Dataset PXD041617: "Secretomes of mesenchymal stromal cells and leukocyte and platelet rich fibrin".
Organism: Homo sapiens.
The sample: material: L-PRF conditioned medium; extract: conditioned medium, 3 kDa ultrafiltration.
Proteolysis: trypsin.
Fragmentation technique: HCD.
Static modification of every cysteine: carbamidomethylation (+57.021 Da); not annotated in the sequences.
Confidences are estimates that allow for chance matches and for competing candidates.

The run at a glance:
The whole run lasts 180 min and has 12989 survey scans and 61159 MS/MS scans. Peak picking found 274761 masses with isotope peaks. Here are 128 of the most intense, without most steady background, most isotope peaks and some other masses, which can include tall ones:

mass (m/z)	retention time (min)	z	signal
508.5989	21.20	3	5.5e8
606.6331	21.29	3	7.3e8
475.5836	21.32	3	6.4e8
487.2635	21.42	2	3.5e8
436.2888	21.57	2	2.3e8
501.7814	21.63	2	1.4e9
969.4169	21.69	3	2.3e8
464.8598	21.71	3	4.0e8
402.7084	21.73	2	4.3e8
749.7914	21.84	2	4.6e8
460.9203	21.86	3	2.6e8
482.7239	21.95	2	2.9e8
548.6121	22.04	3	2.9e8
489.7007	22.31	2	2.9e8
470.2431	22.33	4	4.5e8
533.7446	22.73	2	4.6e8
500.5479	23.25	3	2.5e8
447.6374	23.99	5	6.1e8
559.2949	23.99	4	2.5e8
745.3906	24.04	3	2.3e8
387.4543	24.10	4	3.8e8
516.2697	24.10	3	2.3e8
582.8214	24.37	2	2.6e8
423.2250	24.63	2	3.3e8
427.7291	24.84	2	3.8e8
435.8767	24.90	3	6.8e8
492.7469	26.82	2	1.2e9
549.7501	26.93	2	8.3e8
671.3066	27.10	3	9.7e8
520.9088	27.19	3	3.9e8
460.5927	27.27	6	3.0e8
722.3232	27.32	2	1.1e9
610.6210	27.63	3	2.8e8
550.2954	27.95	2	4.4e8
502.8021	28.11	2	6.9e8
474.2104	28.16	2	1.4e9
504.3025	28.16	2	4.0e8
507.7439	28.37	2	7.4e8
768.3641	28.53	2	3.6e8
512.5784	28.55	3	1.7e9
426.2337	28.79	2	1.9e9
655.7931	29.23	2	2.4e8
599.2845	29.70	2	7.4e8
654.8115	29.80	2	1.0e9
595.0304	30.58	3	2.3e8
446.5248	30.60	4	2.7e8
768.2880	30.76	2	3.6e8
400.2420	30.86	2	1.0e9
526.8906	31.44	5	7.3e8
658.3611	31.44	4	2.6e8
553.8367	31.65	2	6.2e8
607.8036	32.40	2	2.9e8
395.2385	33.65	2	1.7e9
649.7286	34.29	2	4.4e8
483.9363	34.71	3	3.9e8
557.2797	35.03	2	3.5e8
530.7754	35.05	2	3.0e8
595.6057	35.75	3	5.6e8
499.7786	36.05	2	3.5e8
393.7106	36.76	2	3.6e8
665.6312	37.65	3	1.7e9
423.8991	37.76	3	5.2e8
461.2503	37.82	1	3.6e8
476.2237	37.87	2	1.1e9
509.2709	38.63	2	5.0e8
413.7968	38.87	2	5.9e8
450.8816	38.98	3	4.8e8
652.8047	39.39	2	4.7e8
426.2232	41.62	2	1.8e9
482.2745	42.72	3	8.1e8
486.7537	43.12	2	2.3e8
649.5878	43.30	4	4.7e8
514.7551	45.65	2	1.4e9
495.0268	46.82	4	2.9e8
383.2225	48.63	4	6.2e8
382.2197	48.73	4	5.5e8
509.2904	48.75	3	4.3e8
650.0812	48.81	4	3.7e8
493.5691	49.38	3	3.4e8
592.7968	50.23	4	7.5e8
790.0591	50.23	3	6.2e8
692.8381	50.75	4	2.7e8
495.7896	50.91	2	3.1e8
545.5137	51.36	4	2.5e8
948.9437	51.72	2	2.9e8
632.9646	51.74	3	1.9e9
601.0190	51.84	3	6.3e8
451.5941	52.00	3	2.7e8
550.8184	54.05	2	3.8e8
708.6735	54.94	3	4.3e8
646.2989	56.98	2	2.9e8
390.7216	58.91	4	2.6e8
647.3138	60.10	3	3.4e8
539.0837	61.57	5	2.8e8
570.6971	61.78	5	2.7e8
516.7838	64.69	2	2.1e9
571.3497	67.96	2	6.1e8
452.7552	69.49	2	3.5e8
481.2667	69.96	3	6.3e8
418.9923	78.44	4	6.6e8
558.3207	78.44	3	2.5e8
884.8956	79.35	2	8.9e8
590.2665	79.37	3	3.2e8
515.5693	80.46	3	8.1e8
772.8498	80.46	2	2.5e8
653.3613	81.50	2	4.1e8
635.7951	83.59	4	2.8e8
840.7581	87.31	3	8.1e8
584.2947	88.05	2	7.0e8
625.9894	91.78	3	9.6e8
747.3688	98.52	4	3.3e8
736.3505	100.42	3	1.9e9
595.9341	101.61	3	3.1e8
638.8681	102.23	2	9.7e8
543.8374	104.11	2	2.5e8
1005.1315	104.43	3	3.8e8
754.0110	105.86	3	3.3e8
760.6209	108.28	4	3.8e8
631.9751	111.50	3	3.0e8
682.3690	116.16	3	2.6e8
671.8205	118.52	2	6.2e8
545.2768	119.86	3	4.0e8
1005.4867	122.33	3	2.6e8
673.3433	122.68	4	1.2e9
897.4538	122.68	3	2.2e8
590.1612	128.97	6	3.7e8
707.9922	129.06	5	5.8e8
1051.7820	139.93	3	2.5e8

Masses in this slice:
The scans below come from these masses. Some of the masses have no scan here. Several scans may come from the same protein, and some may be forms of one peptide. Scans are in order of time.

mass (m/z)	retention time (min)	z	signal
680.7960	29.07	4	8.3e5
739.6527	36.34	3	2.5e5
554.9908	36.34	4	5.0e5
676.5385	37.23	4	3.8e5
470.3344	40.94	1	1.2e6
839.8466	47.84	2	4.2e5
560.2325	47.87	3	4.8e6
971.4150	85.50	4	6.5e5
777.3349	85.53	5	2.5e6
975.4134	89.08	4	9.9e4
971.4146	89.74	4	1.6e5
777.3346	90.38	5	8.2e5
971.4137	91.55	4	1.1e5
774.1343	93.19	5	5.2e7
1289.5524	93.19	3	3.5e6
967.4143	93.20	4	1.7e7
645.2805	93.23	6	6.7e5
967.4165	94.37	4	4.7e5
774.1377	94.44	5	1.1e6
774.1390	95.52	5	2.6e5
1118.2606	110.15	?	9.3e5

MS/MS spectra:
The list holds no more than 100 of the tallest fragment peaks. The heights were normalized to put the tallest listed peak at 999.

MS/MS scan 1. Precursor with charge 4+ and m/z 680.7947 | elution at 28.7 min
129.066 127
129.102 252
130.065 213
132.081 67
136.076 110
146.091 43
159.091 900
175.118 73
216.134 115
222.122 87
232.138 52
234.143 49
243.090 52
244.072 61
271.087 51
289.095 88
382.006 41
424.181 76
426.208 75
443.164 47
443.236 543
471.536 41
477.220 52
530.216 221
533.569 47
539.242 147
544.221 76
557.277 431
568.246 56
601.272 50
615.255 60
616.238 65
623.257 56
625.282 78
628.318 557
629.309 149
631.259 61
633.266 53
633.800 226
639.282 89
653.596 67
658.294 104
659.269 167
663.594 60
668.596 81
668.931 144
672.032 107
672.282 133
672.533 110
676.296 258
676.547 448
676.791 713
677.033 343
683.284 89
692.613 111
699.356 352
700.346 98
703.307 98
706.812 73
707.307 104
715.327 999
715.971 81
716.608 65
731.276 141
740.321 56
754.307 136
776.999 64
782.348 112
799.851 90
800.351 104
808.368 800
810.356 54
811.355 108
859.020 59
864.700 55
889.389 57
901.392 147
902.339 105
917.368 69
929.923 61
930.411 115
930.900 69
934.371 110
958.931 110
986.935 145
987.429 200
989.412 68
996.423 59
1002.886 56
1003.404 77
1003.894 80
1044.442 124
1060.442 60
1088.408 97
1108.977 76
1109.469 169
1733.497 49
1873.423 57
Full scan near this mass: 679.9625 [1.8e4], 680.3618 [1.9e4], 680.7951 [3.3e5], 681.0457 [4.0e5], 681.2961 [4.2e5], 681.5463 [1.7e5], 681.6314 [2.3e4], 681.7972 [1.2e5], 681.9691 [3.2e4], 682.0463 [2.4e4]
Fragment matches: y1 +R at 175.118, y2 +G at 232.138, y4 +PN at 443.236, y4^2 at 222.122, y5 +N at 557.277, y6 +A at 628.318, y7 +A at 699.356, y11^2 at 633.800, y12^2 +Y at 715.327, y12^3 at 477.220, y13^2 +W at 808.368, y13^3 at 539.242, y14^2 +W at 901.392, y14^3 at 601.272, y15^2 +G at 929.923, y16^3 +G at 639.282, y17^2 +G at 986.935, y17^3 at 658.294, y18^2 +D at 1044.442, y19^2 +E at 1108.977, y20^3 +K at 782.348, y21^3 +S at 811.355, y22^3 +C at 864.700, b2 +QC at 289.095, b5 +SKE at 633.266, y4-NH3 at 426.208, y11-NH3^2 at 625.282, y12-NH3^2 at 706.812, y13-NH3^2 at 799.851, b2-H2O at 271.087, b5-H2O at 615.255, b5-NH3 at 616.238, b6-NH3 at 731.276, b9-NH3 at 902.339, b10-NH3 at 1088.408, b10-H2O^2 at 544.221, b15-NH3^2 at 934.371, b16-NH3^2 at 1002.886, parent-H2O^4 at 676.296, parent-NH3^4 at 676.547, internal SK at 216.134, Y immonium at 136.076, W immonium at 159.091, y13-NH3^2 isotope at 800.351, y17^2 isotope at 987.429, y19^2 isotope at 1109.469
Best match: QCSKEDGGGWWYNRCHAANPNGR
Assignment confidence: 99%
Protein: Fibrinogen beta chain (FGB, P02675)

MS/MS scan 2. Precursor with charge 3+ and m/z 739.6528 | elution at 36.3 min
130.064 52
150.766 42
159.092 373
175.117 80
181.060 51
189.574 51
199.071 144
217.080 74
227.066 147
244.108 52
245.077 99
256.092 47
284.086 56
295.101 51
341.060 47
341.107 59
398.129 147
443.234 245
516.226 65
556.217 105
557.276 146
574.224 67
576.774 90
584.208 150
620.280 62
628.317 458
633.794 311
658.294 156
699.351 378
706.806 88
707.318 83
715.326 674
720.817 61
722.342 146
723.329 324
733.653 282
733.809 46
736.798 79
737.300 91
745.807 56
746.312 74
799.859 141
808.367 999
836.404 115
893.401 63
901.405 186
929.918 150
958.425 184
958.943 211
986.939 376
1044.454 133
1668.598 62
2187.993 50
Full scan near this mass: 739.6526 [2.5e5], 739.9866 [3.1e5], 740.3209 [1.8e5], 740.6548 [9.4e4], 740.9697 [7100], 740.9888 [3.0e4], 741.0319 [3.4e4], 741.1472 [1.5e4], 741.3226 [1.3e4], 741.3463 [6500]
Against scan 1, the neutral mass is about 503.21 Da lighter. Recurring here: that scan's y11^2, y12^2, y13^2, y14^2, y15^2, y17^2, y17^3 and y18^2.
Fragment matches: y1 +R at 175.117, y4 +PNG at 443.234, y5 +N at 557.276, y6 +A at 628.317, y7 +A at 699.351, y8 +H at 836.404, y10^2 +RC at 576.774, y11^2 +N at 633.794, y12^2 +Y at 715.326, y13^2 +W at 808.367, y14^2 +W at 901.405, y15^2 +G at 929.918, y16^2 +G at 958.425, y17^2 +G at 986.939, y17^3 at 658.294, y18^2 +D at 1044.454, b2 +ED at 245.077, y12-NH3^2 at 706.806, y13-NH3^2 at 799.859, b2-H2O at 227.066, b3-H2O at 284.086, b4-H2O at 341.107, b5-H2O at 398.129, b6-H2O at 584.208, a2 at 217.080, parent-H2O^3 at 733.653, internal GW at 244.108, W immonium at 159.092
Best match: EDGGGWWYNRCHAANPNGR
Assignment confidence: 99%
Protein: Fibrinogen beta chain (FGB, P02675)

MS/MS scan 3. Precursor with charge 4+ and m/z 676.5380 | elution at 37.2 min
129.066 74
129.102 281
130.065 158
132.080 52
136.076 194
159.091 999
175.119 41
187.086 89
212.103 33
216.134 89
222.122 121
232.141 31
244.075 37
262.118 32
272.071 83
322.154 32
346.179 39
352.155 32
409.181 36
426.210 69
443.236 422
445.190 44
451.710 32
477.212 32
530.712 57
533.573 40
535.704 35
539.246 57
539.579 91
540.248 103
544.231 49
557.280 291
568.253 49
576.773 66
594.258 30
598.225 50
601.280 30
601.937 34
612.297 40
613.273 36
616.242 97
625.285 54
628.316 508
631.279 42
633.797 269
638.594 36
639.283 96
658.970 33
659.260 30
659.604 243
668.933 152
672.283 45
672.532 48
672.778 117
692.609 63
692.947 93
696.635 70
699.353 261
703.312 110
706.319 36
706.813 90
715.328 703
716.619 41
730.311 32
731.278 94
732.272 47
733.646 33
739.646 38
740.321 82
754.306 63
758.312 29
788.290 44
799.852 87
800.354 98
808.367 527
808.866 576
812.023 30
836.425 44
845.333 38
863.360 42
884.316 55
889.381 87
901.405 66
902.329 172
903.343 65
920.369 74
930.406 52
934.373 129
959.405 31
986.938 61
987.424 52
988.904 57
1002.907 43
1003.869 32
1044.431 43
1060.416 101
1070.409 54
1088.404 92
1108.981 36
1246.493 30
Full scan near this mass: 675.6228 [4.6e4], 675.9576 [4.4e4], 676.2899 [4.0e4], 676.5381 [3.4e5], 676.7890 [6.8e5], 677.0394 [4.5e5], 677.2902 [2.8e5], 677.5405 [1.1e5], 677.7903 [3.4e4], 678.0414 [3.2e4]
Relative to scan 1, the neutral mass is about 17.03 Da lighter. Shared peaks include scan 1's y12^2, y13^2, y13^3, y14^2, y14^3, y16^3, y17^2 and y19^2. Shifted by that mass: that scan's b2 to 272.071, b5 to 616.242.
Fragment matches: y1 +R at 175.119, y2 +G at 232.141, y3 +N at 346.179, y4 +P at 443.236, y4^2 at 222.122, y5 +N at 557.280, y6 +A at 628.316, y7 +A at 699.353, y8 +H at 836.425, y10^2 +RC at 576.773, y11^2 +N at 633.797, y12^2 +Y at 715.328, y13^2 +W at 808.367, y13^3 at 539.246, y14^2 +W at 901.405, y14^3 at 601.280, y16^3 +GG at 639.283, y17^2 +G at 986.938, y18^3 +D at 696.635, y19^2 +E at 1108.981, y19^3 at 739.646, b2 +(pyro)-QC at 272.071, b5 +SKE at 616.242, b6 +D at 731.278, b7 +G at 788.290, b9 +GG at 902.329, b10 +W at 1088.404, b15^2 at 934.373, b16^2 +H at 1002.907, b16^3 at 668.933, b17^3 +A at 692.609, b19^3 +AN at 754.306, y4-NH3 at 426.210, y5-NH3 at 540.248, y10-NH3^2 at 568.253, y11-NH3^2 at 625.285, y12-NH3^2 at 706.813, y13-NH3^2 at 799.852, b5-H2O at 598.225, b9-H2O at 884.316, b10-H2O at 1070.409, b10-H2O^2 at 535.704, b14-H2O^2 at 845.333, a2 at 244.075, a10 at 1060.416, parent-NH3^4 at 672.283, internal NP at 212.103, internal SK at 216.134, Y immonium at 136.076, W immonium at 159.091, y13^3 isotope at 539.579, parent-NH3^4 isotope at 672.532, parent-NH3^4 2nd isotope at 672.778, b17^3 isotope at 692.947, y13-NH3^2 isotope at 800.354, y13^2 isotope at 808.866
Best match: (pyro)-QCSKEDGGGWWYNRCHAANPNGR
Assignment confidence: 99%
Protein: Fibrinogen beta chain (FGB, P02675)

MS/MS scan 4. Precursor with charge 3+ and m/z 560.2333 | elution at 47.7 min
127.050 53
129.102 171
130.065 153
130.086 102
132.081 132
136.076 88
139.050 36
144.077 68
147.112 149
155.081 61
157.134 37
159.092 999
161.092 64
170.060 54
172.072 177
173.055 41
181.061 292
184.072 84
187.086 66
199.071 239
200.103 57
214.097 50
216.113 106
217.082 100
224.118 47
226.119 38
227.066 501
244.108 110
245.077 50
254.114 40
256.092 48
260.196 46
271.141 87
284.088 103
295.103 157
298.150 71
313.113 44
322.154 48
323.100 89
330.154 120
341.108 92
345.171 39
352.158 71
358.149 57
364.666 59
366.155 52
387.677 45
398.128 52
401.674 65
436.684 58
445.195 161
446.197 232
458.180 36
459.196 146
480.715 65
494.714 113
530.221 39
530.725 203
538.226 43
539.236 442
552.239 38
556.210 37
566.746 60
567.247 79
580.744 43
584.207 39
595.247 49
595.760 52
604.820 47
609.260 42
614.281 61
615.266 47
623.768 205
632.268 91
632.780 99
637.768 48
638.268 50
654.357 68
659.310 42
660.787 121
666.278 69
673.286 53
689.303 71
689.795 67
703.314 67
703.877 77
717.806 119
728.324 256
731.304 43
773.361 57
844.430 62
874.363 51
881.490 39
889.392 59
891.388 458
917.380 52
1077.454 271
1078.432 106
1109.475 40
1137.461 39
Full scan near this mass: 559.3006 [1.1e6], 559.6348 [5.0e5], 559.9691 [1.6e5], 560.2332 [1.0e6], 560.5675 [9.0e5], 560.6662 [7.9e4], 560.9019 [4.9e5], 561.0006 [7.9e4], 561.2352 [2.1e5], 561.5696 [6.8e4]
Relative to scan 2, this peptide measures about 538.26 Da lighter. Recurring here: scan 2's b2. Shifted by that mass, divided by the ion's charge: that scan's y7 to 161.092 (y2 here), y8 to 298.150 (y3 here), y11^2 to 364.666 (y6^2 here), y12^2 to 446.197 (y7^2 here), y13^2 to 539.236 (y8^2 here).
Fragment matches: y2 +AA at 161.092, y3 +H at 298.150, y4 +C at 458.180, y5 +R at 614.281, y6 +N at 728.324, y6^2 at 364.666, y7 +Y at 891.388, y7^2 at 446.197, y8^2 +W at 539.236, y10^2 +GW at 660.787, y11^2 +G at 689.303, y12^2 +G at 717.806, b2 +ED at 245.077, y7-NH3 at 874.363, y8-NH3^2 at 530.725, y9-NH3^2 at 623.768, b2-H2O at 227.066, b3-H2O at 284.088, b4-H2O at 341.108, b5-H2O at 398.128, b6-H2O at 584.207, a2 at 217.082, internal GGG at 172.072, internal DG at 173.055, internal GW-CO at 216.113, internal GW at 244.108, internal GGGW at 358.149, Y immonium at 136.076, W immonium at 159.092
Best match: EDGGGWWYNRCHAA
Assignment confidence: 99%
Protein: Fibrinogen beta chain (FGB, P02675)

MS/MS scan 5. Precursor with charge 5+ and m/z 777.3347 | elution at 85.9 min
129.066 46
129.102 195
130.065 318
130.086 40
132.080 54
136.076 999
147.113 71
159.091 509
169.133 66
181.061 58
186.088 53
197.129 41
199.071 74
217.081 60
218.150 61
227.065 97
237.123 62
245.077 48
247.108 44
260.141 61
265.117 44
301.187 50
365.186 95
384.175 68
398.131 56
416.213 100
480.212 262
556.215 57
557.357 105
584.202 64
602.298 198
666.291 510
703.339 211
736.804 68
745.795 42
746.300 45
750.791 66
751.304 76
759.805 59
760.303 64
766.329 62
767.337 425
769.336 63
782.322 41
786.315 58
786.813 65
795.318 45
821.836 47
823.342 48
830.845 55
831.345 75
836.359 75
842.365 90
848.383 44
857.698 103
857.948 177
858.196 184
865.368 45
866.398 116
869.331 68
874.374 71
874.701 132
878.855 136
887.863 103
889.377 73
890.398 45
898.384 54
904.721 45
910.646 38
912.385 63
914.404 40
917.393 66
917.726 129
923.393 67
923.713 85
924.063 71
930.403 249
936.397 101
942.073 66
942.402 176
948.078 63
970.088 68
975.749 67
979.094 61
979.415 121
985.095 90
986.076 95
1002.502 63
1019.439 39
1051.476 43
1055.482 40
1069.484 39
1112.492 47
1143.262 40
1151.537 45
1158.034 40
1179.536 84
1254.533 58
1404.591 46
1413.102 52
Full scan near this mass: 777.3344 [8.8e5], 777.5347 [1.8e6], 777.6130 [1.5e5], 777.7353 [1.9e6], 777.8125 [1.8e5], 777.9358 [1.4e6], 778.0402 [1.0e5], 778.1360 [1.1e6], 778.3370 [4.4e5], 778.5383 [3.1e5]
Fragment matches: y1 +K at 147.113, y2 +A at 218.150, y3 +M(ox) at 365.186, y4 +D at 480.212, y5 +W at 666.291, y6 +T at 767.337, y6^2 at 384.175, y7 +Y at 930.403, b2 +ED at 245.077, b12^2 at 759.805, b13^2 +A at 795.318, b14^2 +A at 830.845, b15^2 +N at 887.863, b16^2 +P at 936.397, b21^3 at 842.365, b23^3 +WG at 923.393, b24^2 +G at 1413.102, b24^3 at 942.402, b25^3 +Q at 985.095, y1-H2O at 129.102, y1-NH3 at 130.086, y3-CH4SO at 301.187, y4-CH4SO at 416.213, y5-CH4SO at 602.298, y6-CH4SO at 703.339, y7-H2O at 912.385, b2-H2O at 227.065, b5-H2O at 398.131, b6-H2O at 584.202, b12-H2O^2 at 750.791, b13-H2O^2 at 786.315, b13-NH3^2 at 786.813, b14-H2O^2 at 821.836, b15-H2O^2 at 878.855, b21-NH3^2 at 1254.533, b24-NH3^2 at 1404.591, a2 at 217.081, internal AN at 186.088, internal YT-CO at 237.123, internal YT-H2O at 247.108, internal YT at 265.117, Y immonium at 136.076, W immonium at 159.091, b12^2 isotope at 760.303, b14^2 isotope at 831.345
Best match: EDGGGWWYNRCHAANPNGRYYWGGQYTWDM(ox)AK
Assignment confidence: 99%
Protein: Fibrinogen beta chain (FGB, P02675)

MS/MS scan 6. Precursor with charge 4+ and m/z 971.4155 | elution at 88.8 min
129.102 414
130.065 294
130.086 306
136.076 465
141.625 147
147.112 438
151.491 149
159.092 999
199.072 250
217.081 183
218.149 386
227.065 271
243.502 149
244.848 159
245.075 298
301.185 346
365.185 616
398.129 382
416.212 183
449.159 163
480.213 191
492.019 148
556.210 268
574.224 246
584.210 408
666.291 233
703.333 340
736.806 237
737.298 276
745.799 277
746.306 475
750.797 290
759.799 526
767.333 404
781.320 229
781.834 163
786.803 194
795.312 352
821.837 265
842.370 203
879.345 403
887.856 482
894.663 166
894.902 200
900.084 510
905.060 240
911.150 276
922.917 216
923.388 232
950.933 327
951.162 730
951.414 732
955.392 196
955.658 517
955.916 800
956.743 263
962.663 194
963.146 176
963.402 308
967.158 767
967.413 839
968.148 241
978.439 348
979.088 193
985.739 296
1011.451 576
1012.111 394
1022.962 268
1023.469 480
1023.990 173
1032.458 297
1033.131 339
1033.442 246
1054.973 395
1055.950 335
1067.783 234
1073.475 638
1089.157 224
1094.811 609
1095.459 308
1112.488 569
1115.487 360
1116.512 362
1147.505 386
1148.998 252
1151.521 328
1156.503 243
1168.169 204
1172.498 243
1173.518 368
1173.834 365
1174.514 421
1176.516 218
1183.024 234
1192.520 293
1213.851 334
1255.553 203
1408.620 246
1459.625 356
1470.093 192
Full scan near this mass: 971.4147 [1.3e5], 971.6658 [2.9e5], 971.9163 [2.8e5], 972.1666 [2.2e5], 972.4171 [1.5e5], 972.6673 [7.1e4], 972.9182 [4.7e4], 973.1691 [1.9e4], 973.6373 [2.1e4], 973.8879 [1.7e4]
Same neutral mass as scan 5, at another charge, but 3 min later. The peaks in common include that scan's b21^3, b23^3, y1, y2, y3, y4, y5 and y6.
Fragment matches: y1 +K at 147.112, y2 +A at 218.149, y3 +M(ox) at 365.185, y4 +D at 480.213, y5 +W at 666.291, y6 +T at 767.333, y9 +GQY at 1115.487, y10 +G at 1172.498, y17^2 at 1054.973, y19^2 +AN at 1147.505, y20^2 +A at 1183.024, y25^3 at 1032.458, y27^3 +WW at 1156.503, b2 +ED at 245.075, b12^2 at 759.799, b13^2 +A at 795.312, b15^2 +AN at 887.856, b21^3 at 842.370, b23^3 +WG at 923.388, y1-H2O at 129.102, y1-NH3 at 130.086, y3-CH4SO at 301.185, y4-CH4SO at 416.212, y17-CH4SO^2 at 1022.962, y20-NH3^2 at 1174.514, b2-H2O at 227.065, b5-H2O at 398.129, b6-H2O at 584.210, b12-H2O^2 at 750.797, b13-NH3^2 at 786.803, b14-H2O^2 at 821.837, b15-NH3^2 at 879.345, a2 at 217.081, parent-NH3^4 at 967.158, Y immonium at 136.076, W immonium at 159.092, parent-NH3^4 isotope at 967.413, y17-CH4SO^2 isotope at 1023.469
Best match: EDGGGWWYNRCHAANPNGRYYWGGQYTWDM(ox)AK
Assignment confidence: 90%
Protein: Fibrinogen beta chain (FGB, P02675)

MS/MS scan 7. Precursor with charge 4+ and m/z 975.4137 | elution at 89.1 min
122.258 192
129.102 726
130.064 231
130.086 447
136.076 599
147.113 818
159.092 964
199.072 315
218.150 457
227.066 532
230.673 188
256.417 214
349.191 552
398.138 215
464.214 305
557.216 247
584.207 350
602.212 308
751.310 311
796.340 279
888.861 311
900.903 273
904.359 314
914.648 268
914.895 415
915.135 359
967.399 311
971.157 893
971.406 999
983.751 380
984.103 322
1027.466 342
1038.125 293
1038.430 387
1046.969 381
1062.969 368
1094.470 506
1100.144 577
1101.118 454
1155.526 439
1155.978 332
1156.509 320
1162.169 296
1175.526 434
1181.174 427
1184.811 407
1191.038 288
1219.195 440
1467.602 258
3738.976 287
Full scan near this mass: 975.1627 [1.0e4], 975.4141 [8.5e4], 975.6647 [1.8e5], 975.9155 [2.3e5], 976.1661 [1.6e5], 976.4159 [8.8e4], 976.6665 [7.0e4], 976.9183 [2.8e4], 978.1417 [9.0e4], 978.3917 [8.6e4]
Fragment matches: y1 +K at 147.113, y2 +A at 218.150, y3 +M at 349.191, y4 +D at 464.214, y10 at 1156.509, y17^2 at 1062.969, y19^2 +AN at 1155.526, y20^2 +A at 1191.038, b6 at 602.212, y1-H2O at 129.102, y1-NH3 at 130.086, b2-H2O at 227.066, b5-H2O at 398.138, b6-H2O at 584.207, parent-NH3^4 at 971.157, Y immonium at 136.076, W immonium at 159.092, parent-NH3^4 isotope at 971.406
Best match: EDGGGWWYNRCHAANPNGRYYW(diox)GGQYTWDMAK
Assignment confidence: 25%
Also possible: EDGGGWW(diox)YNRCHAANPNGRYYWGGQYTWDMAK, 5%; something unlisted, 70%
Localization is not certain.
Protein: Fibrinogen beta chain (FGB, P02675), if the peptide is right

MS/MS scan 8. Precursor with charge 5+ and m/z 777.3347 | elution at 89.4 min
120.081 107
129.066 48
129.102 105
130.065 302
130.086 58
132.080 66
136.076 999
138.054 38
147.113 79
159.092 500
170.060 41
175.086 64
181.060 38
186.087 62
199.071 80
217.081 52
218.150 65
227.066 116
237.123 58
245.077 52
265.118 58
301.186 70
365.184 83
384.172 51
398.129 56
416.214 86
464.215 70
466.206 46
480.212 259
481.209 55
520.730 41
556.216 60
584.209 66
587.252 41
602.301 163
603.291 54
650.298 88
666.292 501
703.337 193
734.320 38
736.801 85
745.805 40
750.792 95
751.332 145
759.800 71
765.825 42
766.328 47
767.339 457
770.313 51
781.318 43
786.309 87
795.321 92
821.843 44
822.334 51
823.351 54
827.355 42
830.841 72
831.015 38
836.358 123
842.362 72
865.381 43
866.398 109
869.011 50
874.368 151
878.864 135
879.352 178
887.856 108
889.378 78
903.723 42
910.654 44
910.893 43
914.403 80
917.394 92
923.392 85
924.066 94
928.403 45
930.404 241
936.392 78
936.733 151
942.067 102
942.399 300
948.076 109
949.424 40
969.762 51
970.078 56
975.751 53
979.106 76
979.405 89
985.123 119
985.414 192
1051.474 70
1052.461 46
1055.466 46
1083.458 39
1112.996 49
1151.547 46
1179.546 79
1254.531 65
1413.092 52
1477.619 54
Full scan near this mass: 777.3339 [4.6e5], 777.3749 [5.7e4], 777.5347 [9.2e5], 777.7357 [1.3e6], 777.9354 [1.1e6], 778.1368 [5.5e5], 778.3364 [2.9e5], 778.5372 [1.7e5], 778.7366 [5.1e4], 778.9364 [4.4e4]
Same precursor as scan 5, but 4 min later. Shared peaks include that scan's y1, y2, y3, y4, y5, y6, y6^2 and y7.
Fragment matches: y1 +K at 147.113, y2 +A at 218.150, y3 +M(ox) at 365.184, y4 +D at 480.212, y5 +W at 666.292, y6 +T at 767.339, y6^2 at 384.172, y7 +Y at 930.404, y15^2 at 949.424, b2 +ED at 245.077, b12^2 at 759.800, b13^2 +A at 795.321, b14^2 +A at 830.841, b15^2 +N at 887.856, b16^2 +P at 936.392, b21^3 at 842.362, b23^3 +WG at 923.392, b24^2 +G at 1413.092, b24^3 at 942.399, y1-H2O at 129.102, y1-NH3 at 130.086, y3-CH4SO at 301.186, y4-CH4SO at 416.214, y6-CH4SO at 703.337, y8-H2O^2 at 520.730, b2-H2O at 227.066, b5-H2O at 398.129, b6-H2O at 584.209, b12-H2O^2 at 750.792, b13-H2O^2 at 786.309, b14-H2O^2 at 821.843, b14-NH3^2 at 822.334, b15-H2O^2 at 878.864, b15-NH3^2 at 879.352, b21-NH3^2 at 1254.531, a2 at 217.081, internal AN at 186.087, internal YT-CO at 237.123, internal YT at 265.118, Y immonium at 136.076, W immonium at 159.092
Best match: EDGGGWWYNRCHAANPNGRYYWGGQYTWDM(ox)AK
Assignment confidence: 99%
Protein: Fibrinogen beta chain (FGB, P02675)

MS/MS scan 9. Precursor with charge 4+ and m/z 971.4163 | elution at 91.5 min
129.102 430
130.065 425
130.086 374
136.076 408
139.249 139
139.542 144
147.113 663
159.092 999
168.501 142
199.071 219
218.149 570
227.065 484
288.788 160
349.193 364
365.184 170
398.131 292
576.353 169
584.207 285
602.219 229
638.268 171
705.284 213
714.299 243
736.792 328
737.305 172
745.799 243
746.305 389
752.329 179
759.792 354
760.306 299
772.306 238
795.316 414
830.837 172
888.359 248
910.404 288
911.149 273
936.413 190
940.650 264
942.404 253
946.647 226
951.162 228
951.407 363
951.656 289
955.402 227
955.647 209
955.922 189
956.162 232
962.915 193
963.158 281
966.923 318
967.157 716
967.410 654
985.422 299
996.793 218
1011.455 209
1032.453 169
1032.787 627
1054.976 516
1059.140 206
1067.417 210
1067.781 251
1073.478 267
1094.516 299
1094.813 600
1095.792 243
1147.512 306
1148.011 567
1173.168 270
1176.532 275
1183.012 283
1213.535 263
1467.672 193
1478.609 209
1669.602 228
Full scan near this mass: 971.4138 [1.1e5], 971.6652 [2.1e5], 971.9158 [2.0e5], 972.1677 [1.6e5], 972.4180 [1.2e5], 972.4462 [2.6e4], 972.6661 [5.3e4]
The same neutral mass as scan 5, in a different charge state, but 6 min later. Recurring here: scan 5's b12^2, b13^2, b14^2, b24^3, y1, y2 and y3.
Fragment matches: y1 +K at 147.113, y2 +A at 218.149, y3 +M(ox) at 365.184, y17^2 at 1054.976, y19^2 +AN at 1147.512, y20^2 +A at 1183.012, y25^3 at 1032.453, y30^3 at 1213.535, b6 at 602.219, b12^2 at 759.792, b13^2 +A at 795.316, b14^2 +A at 830.837, b24^3 at 942.404, y1-H2O at 129.102, y1-NH3 at 130.086, y12-H2O^2 at 752.329, b2-H2O at 227.065, b5-H2O at 398.131, b6-H2O at 584.207, parent-H2O^4 at 966.923, parent-NH3^4 at 967.157, Y immonium at 136.076, W immonium at 159.092, parent-NH3^4 isotope at 967.410, y19^2 isotope at 1148.011
Best match: EDGGGWWYNRCHAANPNGRYYWGGQYTWDM(ox)AK
Assignment confidence: 85%
Also possible: something unlisted, 15%
Protein: Fibrinogen beta chain (FGB, P02675)

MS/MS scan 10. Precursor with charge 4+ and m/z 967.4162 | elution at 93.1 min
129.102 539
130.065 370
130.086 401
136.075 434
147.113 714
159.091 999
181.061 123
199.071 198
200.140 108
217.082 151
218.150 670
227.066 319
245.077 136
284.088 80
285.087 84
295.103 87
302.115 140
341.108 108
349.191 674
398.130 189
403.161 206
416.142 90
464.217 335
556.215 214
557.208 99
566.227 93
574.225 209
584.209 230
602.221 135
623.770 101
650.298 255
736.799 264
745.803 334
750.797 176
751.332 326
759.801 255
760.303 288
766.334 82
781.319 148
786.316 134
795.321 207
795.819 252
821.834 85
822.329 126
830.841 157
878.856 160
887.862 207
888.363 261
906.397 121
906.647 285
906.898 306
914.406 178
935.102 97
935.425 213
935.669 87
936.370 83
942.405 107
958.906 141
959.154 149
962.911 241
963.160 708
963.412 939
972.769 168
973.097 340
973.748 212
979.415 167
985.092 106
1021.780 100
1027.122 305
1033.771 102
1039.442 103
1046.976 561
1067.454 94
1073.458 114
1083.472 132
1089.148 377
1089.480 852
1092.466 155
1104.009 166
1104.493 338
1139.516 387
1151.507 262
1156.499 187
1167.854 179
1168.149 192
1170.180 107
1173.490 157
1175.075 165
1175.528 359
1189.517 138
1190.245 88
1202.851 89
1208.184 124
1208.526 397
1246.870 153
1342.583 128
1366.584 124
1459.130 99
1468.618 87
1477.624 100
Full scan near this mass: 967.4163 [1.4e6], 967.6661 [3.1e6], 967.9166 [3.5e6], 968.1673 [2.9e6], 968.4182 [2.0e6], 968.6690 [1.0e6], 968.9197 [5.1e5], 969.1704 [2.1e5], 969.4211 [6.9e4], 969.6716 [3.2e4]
Against scan 6, the neutral mass is about 16.00 Da lighter. The peaks in common include that scan's b2, b12^2, b13^2, b15^2, y1 and y2. Shifted by that mass, divided by the ion's charge: that scan's y3 to 349.191, y4 to 464.217, y5 to 650.298, y10 to 1156.499, y17^2 to 1046.976.
Fragment matches: y1 +K at 147.113, y2 +A at 218.150, y3 +M at 349.191, y4 +D at 464.217, y5 +W at 650.298, y7 +YT at 914.406, y10 +GGQ at 1156.499, y11 +W at 1342.583, y17^2 at 1046.976, y19^2 +AN at 1139.516, y24^3 at 972.769, y25^3 +Y at 1027.122, y26^3 +W at 1089.148, y28^3 +GW at 1170.180, y30^3 +GG at 1208.184, y30^4 at 906.397, b2 +ED at 245.077, b5 +GGG at 416.142, b6 +W at 602.221, b12^2 at 759.801, b13^2 +A at 795.321, b14^2 +A at 830.841, b15^2 +N at 887.862, b24^3 at 942.405, b25^3 +Q at 985.092, b26^3 +Y at 1039.442, b29^3 +TWD at 1173.490, y1-H2O at 129.102, y1-NH3 at 130.086, y2-H2O at 200.140, b2-H2O at 227.066, b3-H2O at 284.088, b4-H2O at 341.108, b5-H2O at 398.130, b6-H2O at 584.209, b12-H2O^2 at 750.797, b13-H2O^2 at 786.316, b14-H2O^2 at 821.834, b14-NH3^2 at 822.329, b15-H2O^2 at 878.856, b25-NH3^2 at 1468.618, a2 at 217.082, a6 at 574.225, parent-H2O^4 at 962.911, parent-NH3^4 at 963.160, internal WD at 302.115, internal TWD at 403.161, internal YTWD at 566.227, Y immonium at 136.075, W immonium at 159.091, b12^2 isotope at 760.303, b13^2 isotope at 795.819, b15^2 isotope at 888.363, y30^4 isotope at 906.647, y30^4 2nd isotope at 906.898, parent-NH3^4 isotope at 963.412, y24^3 isotope at 973.097, y26^3 isotope at 1089.480, y30^3 isotope at 1208.526
Best match: EDGGGWWYNRCHAANPNGRYYWGGQYTWDMAK
Assignment confidence: 99%
Protein: Fibrinogen beta chain (FGB, P02675)

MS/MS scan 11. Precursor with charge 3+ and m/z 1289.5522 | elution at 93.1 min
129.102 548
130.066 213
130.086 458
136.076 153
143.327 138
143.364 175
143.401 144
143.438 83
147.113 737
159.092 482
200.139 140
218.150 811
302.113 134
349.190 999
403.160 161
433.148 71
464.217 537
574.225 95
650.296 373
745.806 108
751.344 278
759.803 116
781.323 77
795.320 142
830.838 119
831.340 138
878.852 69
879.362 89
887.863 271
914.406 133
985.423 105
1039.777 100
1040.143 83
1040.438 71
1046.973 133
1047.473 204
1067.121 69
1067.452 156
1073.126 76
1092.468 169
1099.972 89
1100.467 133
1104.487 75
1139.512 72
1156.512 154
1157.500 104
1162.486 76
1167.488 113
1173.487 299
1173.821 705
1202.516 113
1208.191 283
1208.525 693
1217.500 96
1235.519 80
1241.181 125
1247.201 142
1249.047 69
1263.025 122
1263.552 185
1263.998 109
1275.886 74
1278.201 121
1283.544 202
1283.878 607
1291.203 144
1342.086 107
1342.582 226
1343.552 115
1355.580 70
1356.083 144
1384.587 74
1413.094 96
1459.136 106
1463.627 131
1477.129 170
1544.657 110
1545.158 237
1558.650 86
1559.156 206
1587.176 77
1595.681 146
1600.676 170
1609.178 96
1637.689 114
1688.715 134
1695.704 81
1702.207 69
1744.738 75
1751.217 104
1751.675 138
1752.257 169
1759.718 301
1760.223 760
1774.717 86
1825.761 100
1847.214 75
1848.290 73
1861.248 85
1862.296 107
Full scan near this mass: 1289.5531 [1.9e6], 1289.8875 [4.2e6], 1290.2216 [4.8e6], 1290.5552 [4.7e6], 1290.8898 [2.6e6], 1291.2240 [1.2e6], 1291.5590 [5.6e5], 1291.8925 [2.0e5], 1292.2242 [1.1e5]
The same neutral mass as scan 10, at another charge and at about the same time. The peaks in common include that scan's y4, y5, y7, y10, y11, y17^2, y19^2 and y30^3.
Fragment matches: y1 +K at 147.113, y2 +A at 218.150, y3 +M at 349.190, y4 +D at 464.217, y5 +W at 650.296, y6 +T at 751.344, y7 +Y at 914.406, y10 +GGQ at 1156.512, y11 +W at 1342.582, y17^2 at 1046.973, y19^2 +AN at 1139.512, y30^3 at 1208.191, b12^2 at 759.803, b13^2 +A at 795.320, b14^2 +A at 830.838, b15 +N at 1774.717, b15^2 at 887.863, b19^2 at 1099.972, b21^2 +YY at 1263.025, b22^2 +W at 1356.083, b23^2 +G at 1384.587, b24^2 +G at 1413.094, b25^2 +Q at 1477.129, b26^2 +Y at 1558.650, b27^2 +T at 1609.178, b28^2 +W at 1702.207, b29^2 +D at 1759.718, y1-H2O at 129.102, y1-NH3 at 130.086, y2-H2O at 200.139, b15-H2O^2 at 878.852, b27-NH3^2 at 1600.676, b29-NH3^2 at 1751.217, parent-H2O^3 at 1283.544, parent-NH3^3 at 1283.878, internal WD at 302.113, internal TWD at 403.160, Y immonium at 136.076, W immonium at 159.092, b14^2 isotope at 831.340, y17^2 isotope at 1047.473, b19^2 isotope at 1100.467, y30^3 isotope at 1208.525, b26^2 isotope at 1559.156, b29^2 isotope at 1760.223
Best match: EDGGGWWYNRCHAANPNGRYYWGGQYTWDMAK
Assignment confidence: 99%
Protein: Fibrinogen beta chain (FGB, P02675)

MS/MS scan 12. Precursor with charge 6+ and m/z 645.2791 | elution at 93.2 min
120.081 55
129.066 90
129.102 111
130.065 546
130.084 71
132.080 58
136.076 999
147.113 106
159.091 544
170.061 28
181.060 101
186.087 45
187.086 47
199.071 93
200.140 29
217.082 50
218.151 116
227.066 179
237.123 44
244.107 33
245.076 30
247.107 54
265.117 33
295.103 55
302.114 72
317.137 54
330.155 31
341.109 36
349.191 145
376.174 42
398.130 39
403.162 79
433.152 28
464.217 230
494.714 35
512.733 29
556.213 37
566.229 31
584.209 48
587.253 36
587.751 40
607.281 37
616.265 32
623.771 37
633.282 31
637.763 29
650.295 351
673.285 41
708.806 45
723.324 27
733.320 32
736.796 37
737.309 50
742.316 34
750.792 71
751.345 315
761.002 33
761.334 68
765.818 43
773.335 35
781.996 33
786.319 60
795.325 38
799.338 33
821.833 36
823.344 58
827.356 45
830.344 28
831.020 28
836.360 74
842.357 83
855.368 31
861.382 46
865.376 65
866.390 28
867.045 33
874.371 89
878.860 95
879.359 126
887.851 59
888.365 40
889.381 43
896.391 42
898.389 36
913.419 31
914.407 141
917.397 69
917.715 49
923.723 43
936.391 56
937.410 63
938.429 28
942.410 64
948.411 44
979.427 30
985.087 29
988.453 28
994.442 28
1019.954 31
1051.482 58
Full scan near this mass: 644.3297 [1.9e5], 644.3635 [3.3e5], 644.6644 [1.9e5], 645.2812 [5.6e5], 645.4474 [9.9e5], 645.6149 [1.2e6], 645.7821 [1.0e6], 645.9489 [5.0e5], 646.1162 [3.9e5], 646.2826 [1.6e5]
The same neutral mass as scan 11, in a different charge state and at about the same time. Recurring here: scan 11's b15^2, y1, y2, y3, y4, y5, y6 and y7.
Fragment matches: y1 +K at 147.113, y2 +A at 218.151, y3 +M at 349.191, y4 +D at 464.217, y5 +W at 650.295, y6 +T at 751.345, y6^2 at 376.174, y7 +Y at 914.407, y31^6 at 623.771, b2 +ED at 245.076, b13^2 at 795.325, b15^2 +AN at 887.851, b16^2 +P at 936.391, b21^3 at 842.357, b24^3 +WGG at 942.410, b25^3 +Q at 985.087, y1-H2O at 129.102, y1-NH3 at 130.084, y2-H2O at 200.140, y5-NH3^2 at 317.137, y7-H2O at 896.391, y8-H2O^2 at 512.733, b2-H2O at 227.066, b4-H2O at 341.109, b5-H2O at 398.130, b6-H2O at 584.209, b12-H2O^2 at 750.792, b13-H2O^2 at 786.319, b14-H2O^2 at 821.833, b15-H2O^2 at 878.860, b15-NH3^2 at 879.359, a2 at 217.082, internal AN at 186.087, internal YT-CO at 237.123, internal GW at 244.107, internal YT-H2O at 247.107, internal YT at 265.117, internal WD at 302.114, internal TWD at 403.162, internal WDM at 433.152, Y immonium at 136.076, W immonium at 159.091
Best match: EDGGGWWYNRCHAANPNGRYYWGGQYTWDMAK
Assignment confidence: 90%
Protein: Fibrinogen beta chain (FGB, P02675)

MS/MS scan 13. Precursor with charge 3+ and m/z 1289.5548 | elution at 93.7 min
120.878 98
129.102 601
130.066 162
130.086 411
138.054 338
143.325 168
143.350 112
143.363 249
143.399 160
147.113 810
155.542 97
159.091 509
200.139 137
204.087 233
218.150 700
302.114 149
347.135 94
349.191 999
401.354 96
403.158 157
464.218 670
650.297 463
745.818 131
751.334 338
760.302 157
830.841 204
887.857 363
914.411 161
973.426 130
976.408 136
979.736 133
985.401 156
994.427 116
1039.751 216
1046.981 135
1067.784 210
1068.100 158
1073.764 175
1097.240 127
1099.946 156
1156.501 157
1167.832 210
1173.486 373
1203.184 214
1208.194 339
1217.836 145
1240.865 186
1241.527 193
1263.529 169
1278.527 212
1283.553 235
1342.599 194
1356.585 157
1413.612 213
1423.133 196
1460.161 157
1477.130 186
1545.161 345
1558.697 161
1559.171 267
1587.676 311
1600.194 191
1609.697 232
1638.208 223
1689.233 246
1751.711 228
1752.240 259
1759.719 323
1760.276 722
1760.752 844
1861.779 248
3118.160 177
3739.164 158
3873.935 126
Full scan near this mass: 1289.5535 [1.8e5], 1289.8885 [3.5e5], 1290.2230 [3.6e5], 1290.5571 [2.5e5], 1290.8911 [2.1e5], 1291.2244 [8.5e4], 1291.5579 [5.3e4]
Same neutral mass as scan 10, at another charge. Shared peaks include scan 10's y3, y4, y5, y7, y10, y11, y17^2 and y30^3.
Fragment matches: y1 +K at 147.113, y2 +A at 218.150, y3 +M at 349.191, y4 +D at 464.218, y5 +W at 650.297, y6 +T at 751.334, y7 +Y at 914.411, y10 +GGQ at 1156.501, y11 +W at 1342.599, y17^2 at 1046.981, y30^3 at 1208.194, b14^2 at 830.841, b15^2 +N at 887.857, b25^2 at 1477.130, b29^2 at 1759.719, y1-H2O at 129.102, y1-NH3 at 130.086, y2-H2O at 200.139, b27-H2O^2 at 1600.194, parent-H2O^3 at 1283.553, internal TWD at 403.158, W immonium at 159.091
Best match: EDGGGWWYNRCHAANPNGRYYWGGQYTWDMAK
Assignment confidence: 90%
Protein: Fibrinogen beta chain (FGB, P02675)

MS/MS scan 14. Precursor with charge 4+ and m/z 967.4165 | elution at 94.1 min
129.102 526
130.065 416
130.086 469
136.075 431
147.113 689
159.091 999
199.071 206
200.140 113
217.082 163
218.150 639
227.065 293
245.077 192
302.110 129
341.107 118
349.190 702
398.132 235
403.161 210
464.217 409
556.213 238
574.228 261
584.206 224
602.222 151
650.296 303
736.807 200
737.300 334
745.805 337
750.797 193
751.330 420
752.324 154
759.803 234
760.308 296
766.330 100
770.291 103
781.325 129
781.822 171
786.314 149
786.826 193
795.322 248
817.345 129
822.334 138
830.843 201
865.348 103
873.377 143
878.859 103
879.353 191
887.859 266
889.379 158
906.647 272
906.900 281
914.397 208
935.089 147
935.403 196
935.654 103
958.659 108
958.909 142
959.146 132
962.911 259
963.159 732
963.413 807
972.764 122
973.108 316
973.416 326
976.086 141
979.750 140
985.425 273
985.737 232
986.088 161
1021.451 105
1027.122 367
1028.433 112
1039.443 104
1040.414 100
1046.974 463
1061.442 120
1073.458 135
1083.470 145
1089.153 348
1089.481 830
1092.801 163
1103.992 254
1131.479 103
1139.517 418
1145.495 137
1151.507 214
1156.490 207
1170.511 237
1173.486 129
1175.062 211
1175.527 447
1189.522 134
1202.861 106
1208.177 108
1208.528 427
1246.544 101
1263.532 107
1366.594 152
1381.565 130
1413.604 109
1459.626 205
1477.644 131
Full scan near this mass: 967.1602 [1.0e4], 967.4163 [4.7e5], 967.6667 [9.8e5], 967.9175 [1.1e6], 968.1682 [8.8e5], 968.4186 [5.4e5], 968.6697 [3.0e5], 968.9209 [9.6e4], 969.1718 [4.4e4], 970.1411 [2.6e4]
Same precursor as scan 10. Recurring here: scan 10's y7, y10, y17^2, y19^2, y24^3, y25^3, y26^3 and y30^3.
Fragment matches: y1 +K at 147.113, y2 +A at 218.150, y3 +M at 349.190, y4 +D at 464.217, y5 +W at 650.296, y7 +YT at 914.397, y10 +GGQ at 1156.490, y17^2 at 1046.974, y18^2 +N at 1103.992, y19^2 +A at 1139.517, y24^3 at 972.764, y25^3 +Y at 1027.122, y26^3 +W at 1089.153, y30^3 at 1208.177, y31^3 +D at 1246.544, b2 +ED at 245.077, b6 at 602.222, b12^2 at 759.803, b13^2 +A at 795.322, b14^2 +A at 830.843, b15^2 +N at 887.859, b26^3 at 1039.443, b29^3 +TWD at 1173.486, y1-H2O at 129.102, y1-NH3 at 130.086, y2-H2O at 200.140, b2-H2O at 227.065, b4-H2O at 341.107, b5-H2O at 398.132, b6-H2O at 584.206, b7-H2O at 770.291, b12-H2O^2 at 750.797, b13-H2O^2 at 786.314, b14-NH3^2 at 822.334, b15-H2O^2 at 878.859, b15-NH3^2 at 879.353, a2 at 217.082, a6 at 574.228, parent-H2O^4 at 962.911, parent-NH3^4 at 963.159, internal TWD at 403.161, Y immonium at 136.075, W immonium at 159.091, b12^2 isotope at 760.308, parent-NH3^4 isotope at 963.413, y26^3 isotope at 1089.481
Best match: EDGGGWWYNRCHAANPNGRYYWGGQYTWDMAK
Assignment confidence: 99%
Protein: Fibrinogen beta chain (FGB, P02675)

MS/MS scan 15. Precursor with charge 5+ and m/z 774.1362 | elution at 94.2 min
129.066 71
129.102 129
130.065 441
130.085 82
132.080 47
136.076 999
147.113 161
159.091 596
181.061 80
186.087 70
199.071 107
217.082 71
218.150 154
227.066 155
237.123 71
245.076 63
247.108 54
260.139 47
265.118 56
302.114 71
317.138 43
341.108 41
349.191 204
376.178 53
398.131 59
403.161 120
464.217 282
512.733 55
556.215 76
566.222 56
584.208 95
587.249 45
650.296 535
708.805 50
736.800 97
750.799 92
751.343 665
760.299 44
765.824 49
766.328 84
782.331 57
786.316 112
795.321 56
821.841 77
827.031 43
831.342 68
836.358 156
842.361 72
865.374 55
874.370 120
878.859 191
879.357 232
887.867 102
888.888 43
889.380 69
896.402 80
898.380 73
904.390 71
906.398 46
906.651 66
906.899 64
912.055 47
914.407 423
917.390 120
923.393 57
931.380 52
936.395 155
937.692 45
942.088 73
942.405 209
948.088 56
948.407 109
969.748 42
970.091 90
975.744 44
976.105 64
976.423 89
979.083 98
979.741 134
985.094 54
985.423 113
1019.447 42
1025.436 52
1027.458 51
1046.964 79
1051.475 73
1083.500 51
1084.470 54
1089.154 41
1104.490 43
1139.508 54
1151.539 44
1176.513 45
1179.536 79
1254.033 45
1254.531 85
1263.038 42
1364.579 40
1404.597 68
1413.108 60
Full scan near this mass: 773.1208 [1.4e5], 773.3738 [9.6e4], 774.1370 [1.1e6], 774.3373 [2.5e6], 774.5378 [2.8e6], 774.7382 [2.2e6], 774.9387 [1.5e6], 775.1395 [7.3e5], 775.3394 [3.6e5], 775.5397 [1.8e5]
The same neutral mass as scan 13, at another charge and at about the same time. Recurring here: that scan's y1, y2, y3, y4, y5, y6, y7 and y17^2.
Fragment matches: y1 +K at 147.113, y2 +A at 218.150, y3 +M at 349.191, y4 +D at 464.217, y5 +W at 650.296, y6 +T at 751.343, y6^2 at 376.178, y7 +Y at 914.407, y17^2 at 1046.964, y19^2 +AN at 1139.508, y26^3 at 1089.154, b2 +ED at 245.076, b13^2 at 795.321, b15^2 +AN at 887.867, b16^2 +P at 936.395, b21^2 at 1263.038, b21^3 at 842.361, b22^3 +W at 904.390, b23^3 +G at 923.393, b24^2 +G at 1413.108, b24^3 at 942.405, b25^3 +Q at 985.094, y1-H2O at 129.102, y1-NH3 at 130.085, y5-NH3^2 at 317.138, y7-H2O at 896.402, y8-NH3 at 1025.436, y8-H2O^2 at 512.733, b2-H2O at 227.066, b4-H2O at 341.108, b5-H2O at 398.131, b6-H2O at 584.208, b12-H2O^2 at 750.799, b13-H2O^2 at 786.316, b14-H2O^2 at 821.841, b15-H2O^2 at 878.859, b15-NH3^2 at 879.357, b21-H2O^2 at 1254.033, b21-NH3^2 at 1254.531, b24-NH3^2 at 1404.597, a2 at 217.082, internal AN at 186.087, internal YT-CO at 237.123, internal YT-H2O at 247.108, internal YT at 265.118, internal WD at 302.114, internal TWD at 403.161, internal YTWD at 566.222, Y immonium at 136.076, W immonium at 159.091, b25^3 isotope at 985.423
Best match: EDGGGWWYNRCHAANPNGRYYWGGQYTWDMAK
Assignment confidence: 99%
Protein: Fibrinogen beta chain (FGB, P02675)

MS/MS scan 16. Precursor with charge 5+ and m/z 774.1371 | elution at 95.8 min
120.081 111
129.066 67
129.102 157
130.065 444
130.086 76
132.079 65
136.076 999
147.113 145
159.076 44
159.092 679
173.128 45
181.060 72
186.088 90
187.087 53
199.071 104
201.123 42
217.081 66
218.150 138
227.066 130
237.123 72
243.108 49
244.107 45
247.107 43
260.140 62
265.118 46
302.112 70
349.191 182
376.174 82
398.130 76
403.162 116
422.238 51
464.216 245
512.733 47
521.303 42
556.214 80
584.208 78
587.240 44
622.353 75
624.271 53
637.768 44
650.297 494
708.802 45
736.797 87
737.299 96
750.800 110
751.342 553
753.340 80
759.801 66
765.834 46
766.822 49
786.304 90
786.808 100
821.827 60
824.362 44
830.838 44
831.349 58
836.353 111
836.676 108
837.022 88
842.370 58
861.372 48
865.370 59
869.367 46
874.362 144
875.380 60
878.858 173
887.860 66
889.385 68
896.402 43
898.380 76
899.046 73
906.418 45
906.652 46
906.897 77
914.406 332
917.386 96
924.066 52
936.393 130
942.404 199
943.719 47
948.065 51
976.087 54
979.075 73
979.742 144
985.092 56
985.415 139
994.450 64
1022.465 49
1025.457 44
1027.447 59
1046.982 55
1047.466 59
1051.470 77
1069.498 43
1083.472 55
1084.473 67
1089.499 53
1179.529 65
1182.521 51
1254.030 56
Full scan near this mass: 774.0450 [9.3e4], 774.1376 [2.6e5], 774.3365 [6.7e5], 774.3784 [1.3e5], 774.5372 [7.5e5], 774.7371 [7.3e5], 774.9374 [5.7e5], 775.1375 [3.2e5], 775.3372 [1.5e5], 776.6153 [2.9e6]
Same precursor as scan 15, but 2 min later. Recurring here: that scan's y2, y3, y4, y5, y6, y6^2, y7 and y17^2.
Fragment matches: y1 +K at 147.113, y2 +A at 218.150, y3 +M at 349.191, y4 +D at 464.216, y5 +W at 650.297, y6 +T at 751.342, y6^2 at 376.174, y7 +Y at 914.406, y12^2 at 753.340, y17^2 at 1046.982, b12^2 at 759.801, b14^2 +AA at 830.838, b15^2 +N at 887.860, b16^2 +P at 936.393, b21^3 at 842.370, b24^3 +WGG at 942.404, b25^3 +Q at 985.092, y1-H2O at 129.102, y1-NH3 at 130.086, y2-NH3 at 201.123, y7-H2O at 896.402, y8-H2O^2 at 512.733, b2-H2O at 227.066, b5-H2O at 398.130, b6-H2O at 584.208, b12-H2O^2 at 750.800, b13-H2O^2 at 786.304, b13-NH3^2 at 786.808, b14-H2O^2 at 821.827, b15-H2O^2 at 878.858, b21-H2O^2 at 1254.030, a2 at 217.081, internal AN at 186.088, internal YT-CO at 237.123, internal GGQ at 243.108, internal GW at 244.107, internal YT-H2O at 247.107, internal YT at 265.118, internal WD at 302.112, internal TWD at 403.162, Y immonium at 136.076, W immonium at 159.092
Best match: EDGGGWWYNRCHAANPNGRYYWGGQYTWDMAK
Assignment confidence: 90%
Protein: Fibrinogen beta chain (FGB, P02675)

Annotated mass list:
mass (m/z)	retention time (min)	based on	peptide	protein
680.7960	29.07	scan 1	QCSKEDGGGWWYNRCHAANPNGR	FGB
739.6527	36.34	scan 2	EDGGGWWYNRCHAANPNGR	FGB
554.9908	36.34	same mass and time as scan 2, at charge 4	EDGGGWWYNRCHAANPNGR	FGB
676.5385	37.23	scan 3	(pyro)-QCSKEDGGGWWYNRCHAANPNGR	FGB
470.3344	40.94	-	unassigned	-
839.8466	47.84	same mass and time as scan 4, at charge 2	EDGGGWWYNRCHAA	FGB
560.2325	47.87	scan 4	EDGGGWWYNRCHAA	FGB
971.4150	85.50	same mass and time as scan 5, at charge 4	EDGGGWWYNRCHAANPNGRYYWGGQYTWDM(ox)AK	FGB
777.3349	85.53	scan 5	EDGGGWWYNRCHAANPNGRYYWGGQYTWDM(ox)AK	FGB
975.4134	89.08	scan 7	EDGGGWWYNRCHAANPNGRYYW(diox)GGQYTWDMAK (only a guess)	FGB, if the peptide is right
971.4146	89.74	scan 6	EDGGGWWYNRCHAANPNGRYYWGGQYTWDM(ox)AK	FGB
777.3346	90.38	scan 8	EDGGGWWYNRCHAANPNGRYYWGGQYTWDM(ox)AK	FGB
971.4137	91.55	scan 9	EDGGGWWYNRCHAANPNGRYYWGGQYTWDM(ox)AK	FGB
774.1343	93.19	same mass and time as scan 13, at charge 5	EDGGGWWYNRCHAANPNGRYYWGGQYTWDMAK	FGB
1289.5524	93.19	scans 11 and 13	EDGGGWWYNRCHAANPNGRYYWGGQYTWDMAK	FGB
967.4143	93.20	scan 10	EDGGGWWYNRCHAANPNGRYYWGGQYTWDMAK	FGB
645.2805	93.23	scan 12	EDGGGWWYNRCHAANPNGRYYWGGQYTWDMAK	FGB
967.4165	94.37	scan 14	EDGGGWWYNRCHAANPNGRYYWGGQYTWDMAK	FGB
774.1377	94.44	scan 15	EDGGGWWYNRCHAANPNGRYYWGGQYTWDMAK	FGB
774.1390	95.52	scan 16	EDGGGWWYNRCHAANPNGRYYWGGQYTWDMAK	FGB
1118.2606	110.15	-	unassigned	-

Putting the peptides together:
- Scans 1, 2, 3, 4, 5, 6, 8, 9, 10, 11, 12, 13, 14, 15 and 16: 4 peptides of Fibrinogen beta chain (FGB, P02675). These scans cover residues 423-458 of its 491 residues. Scan 7 may belong here too.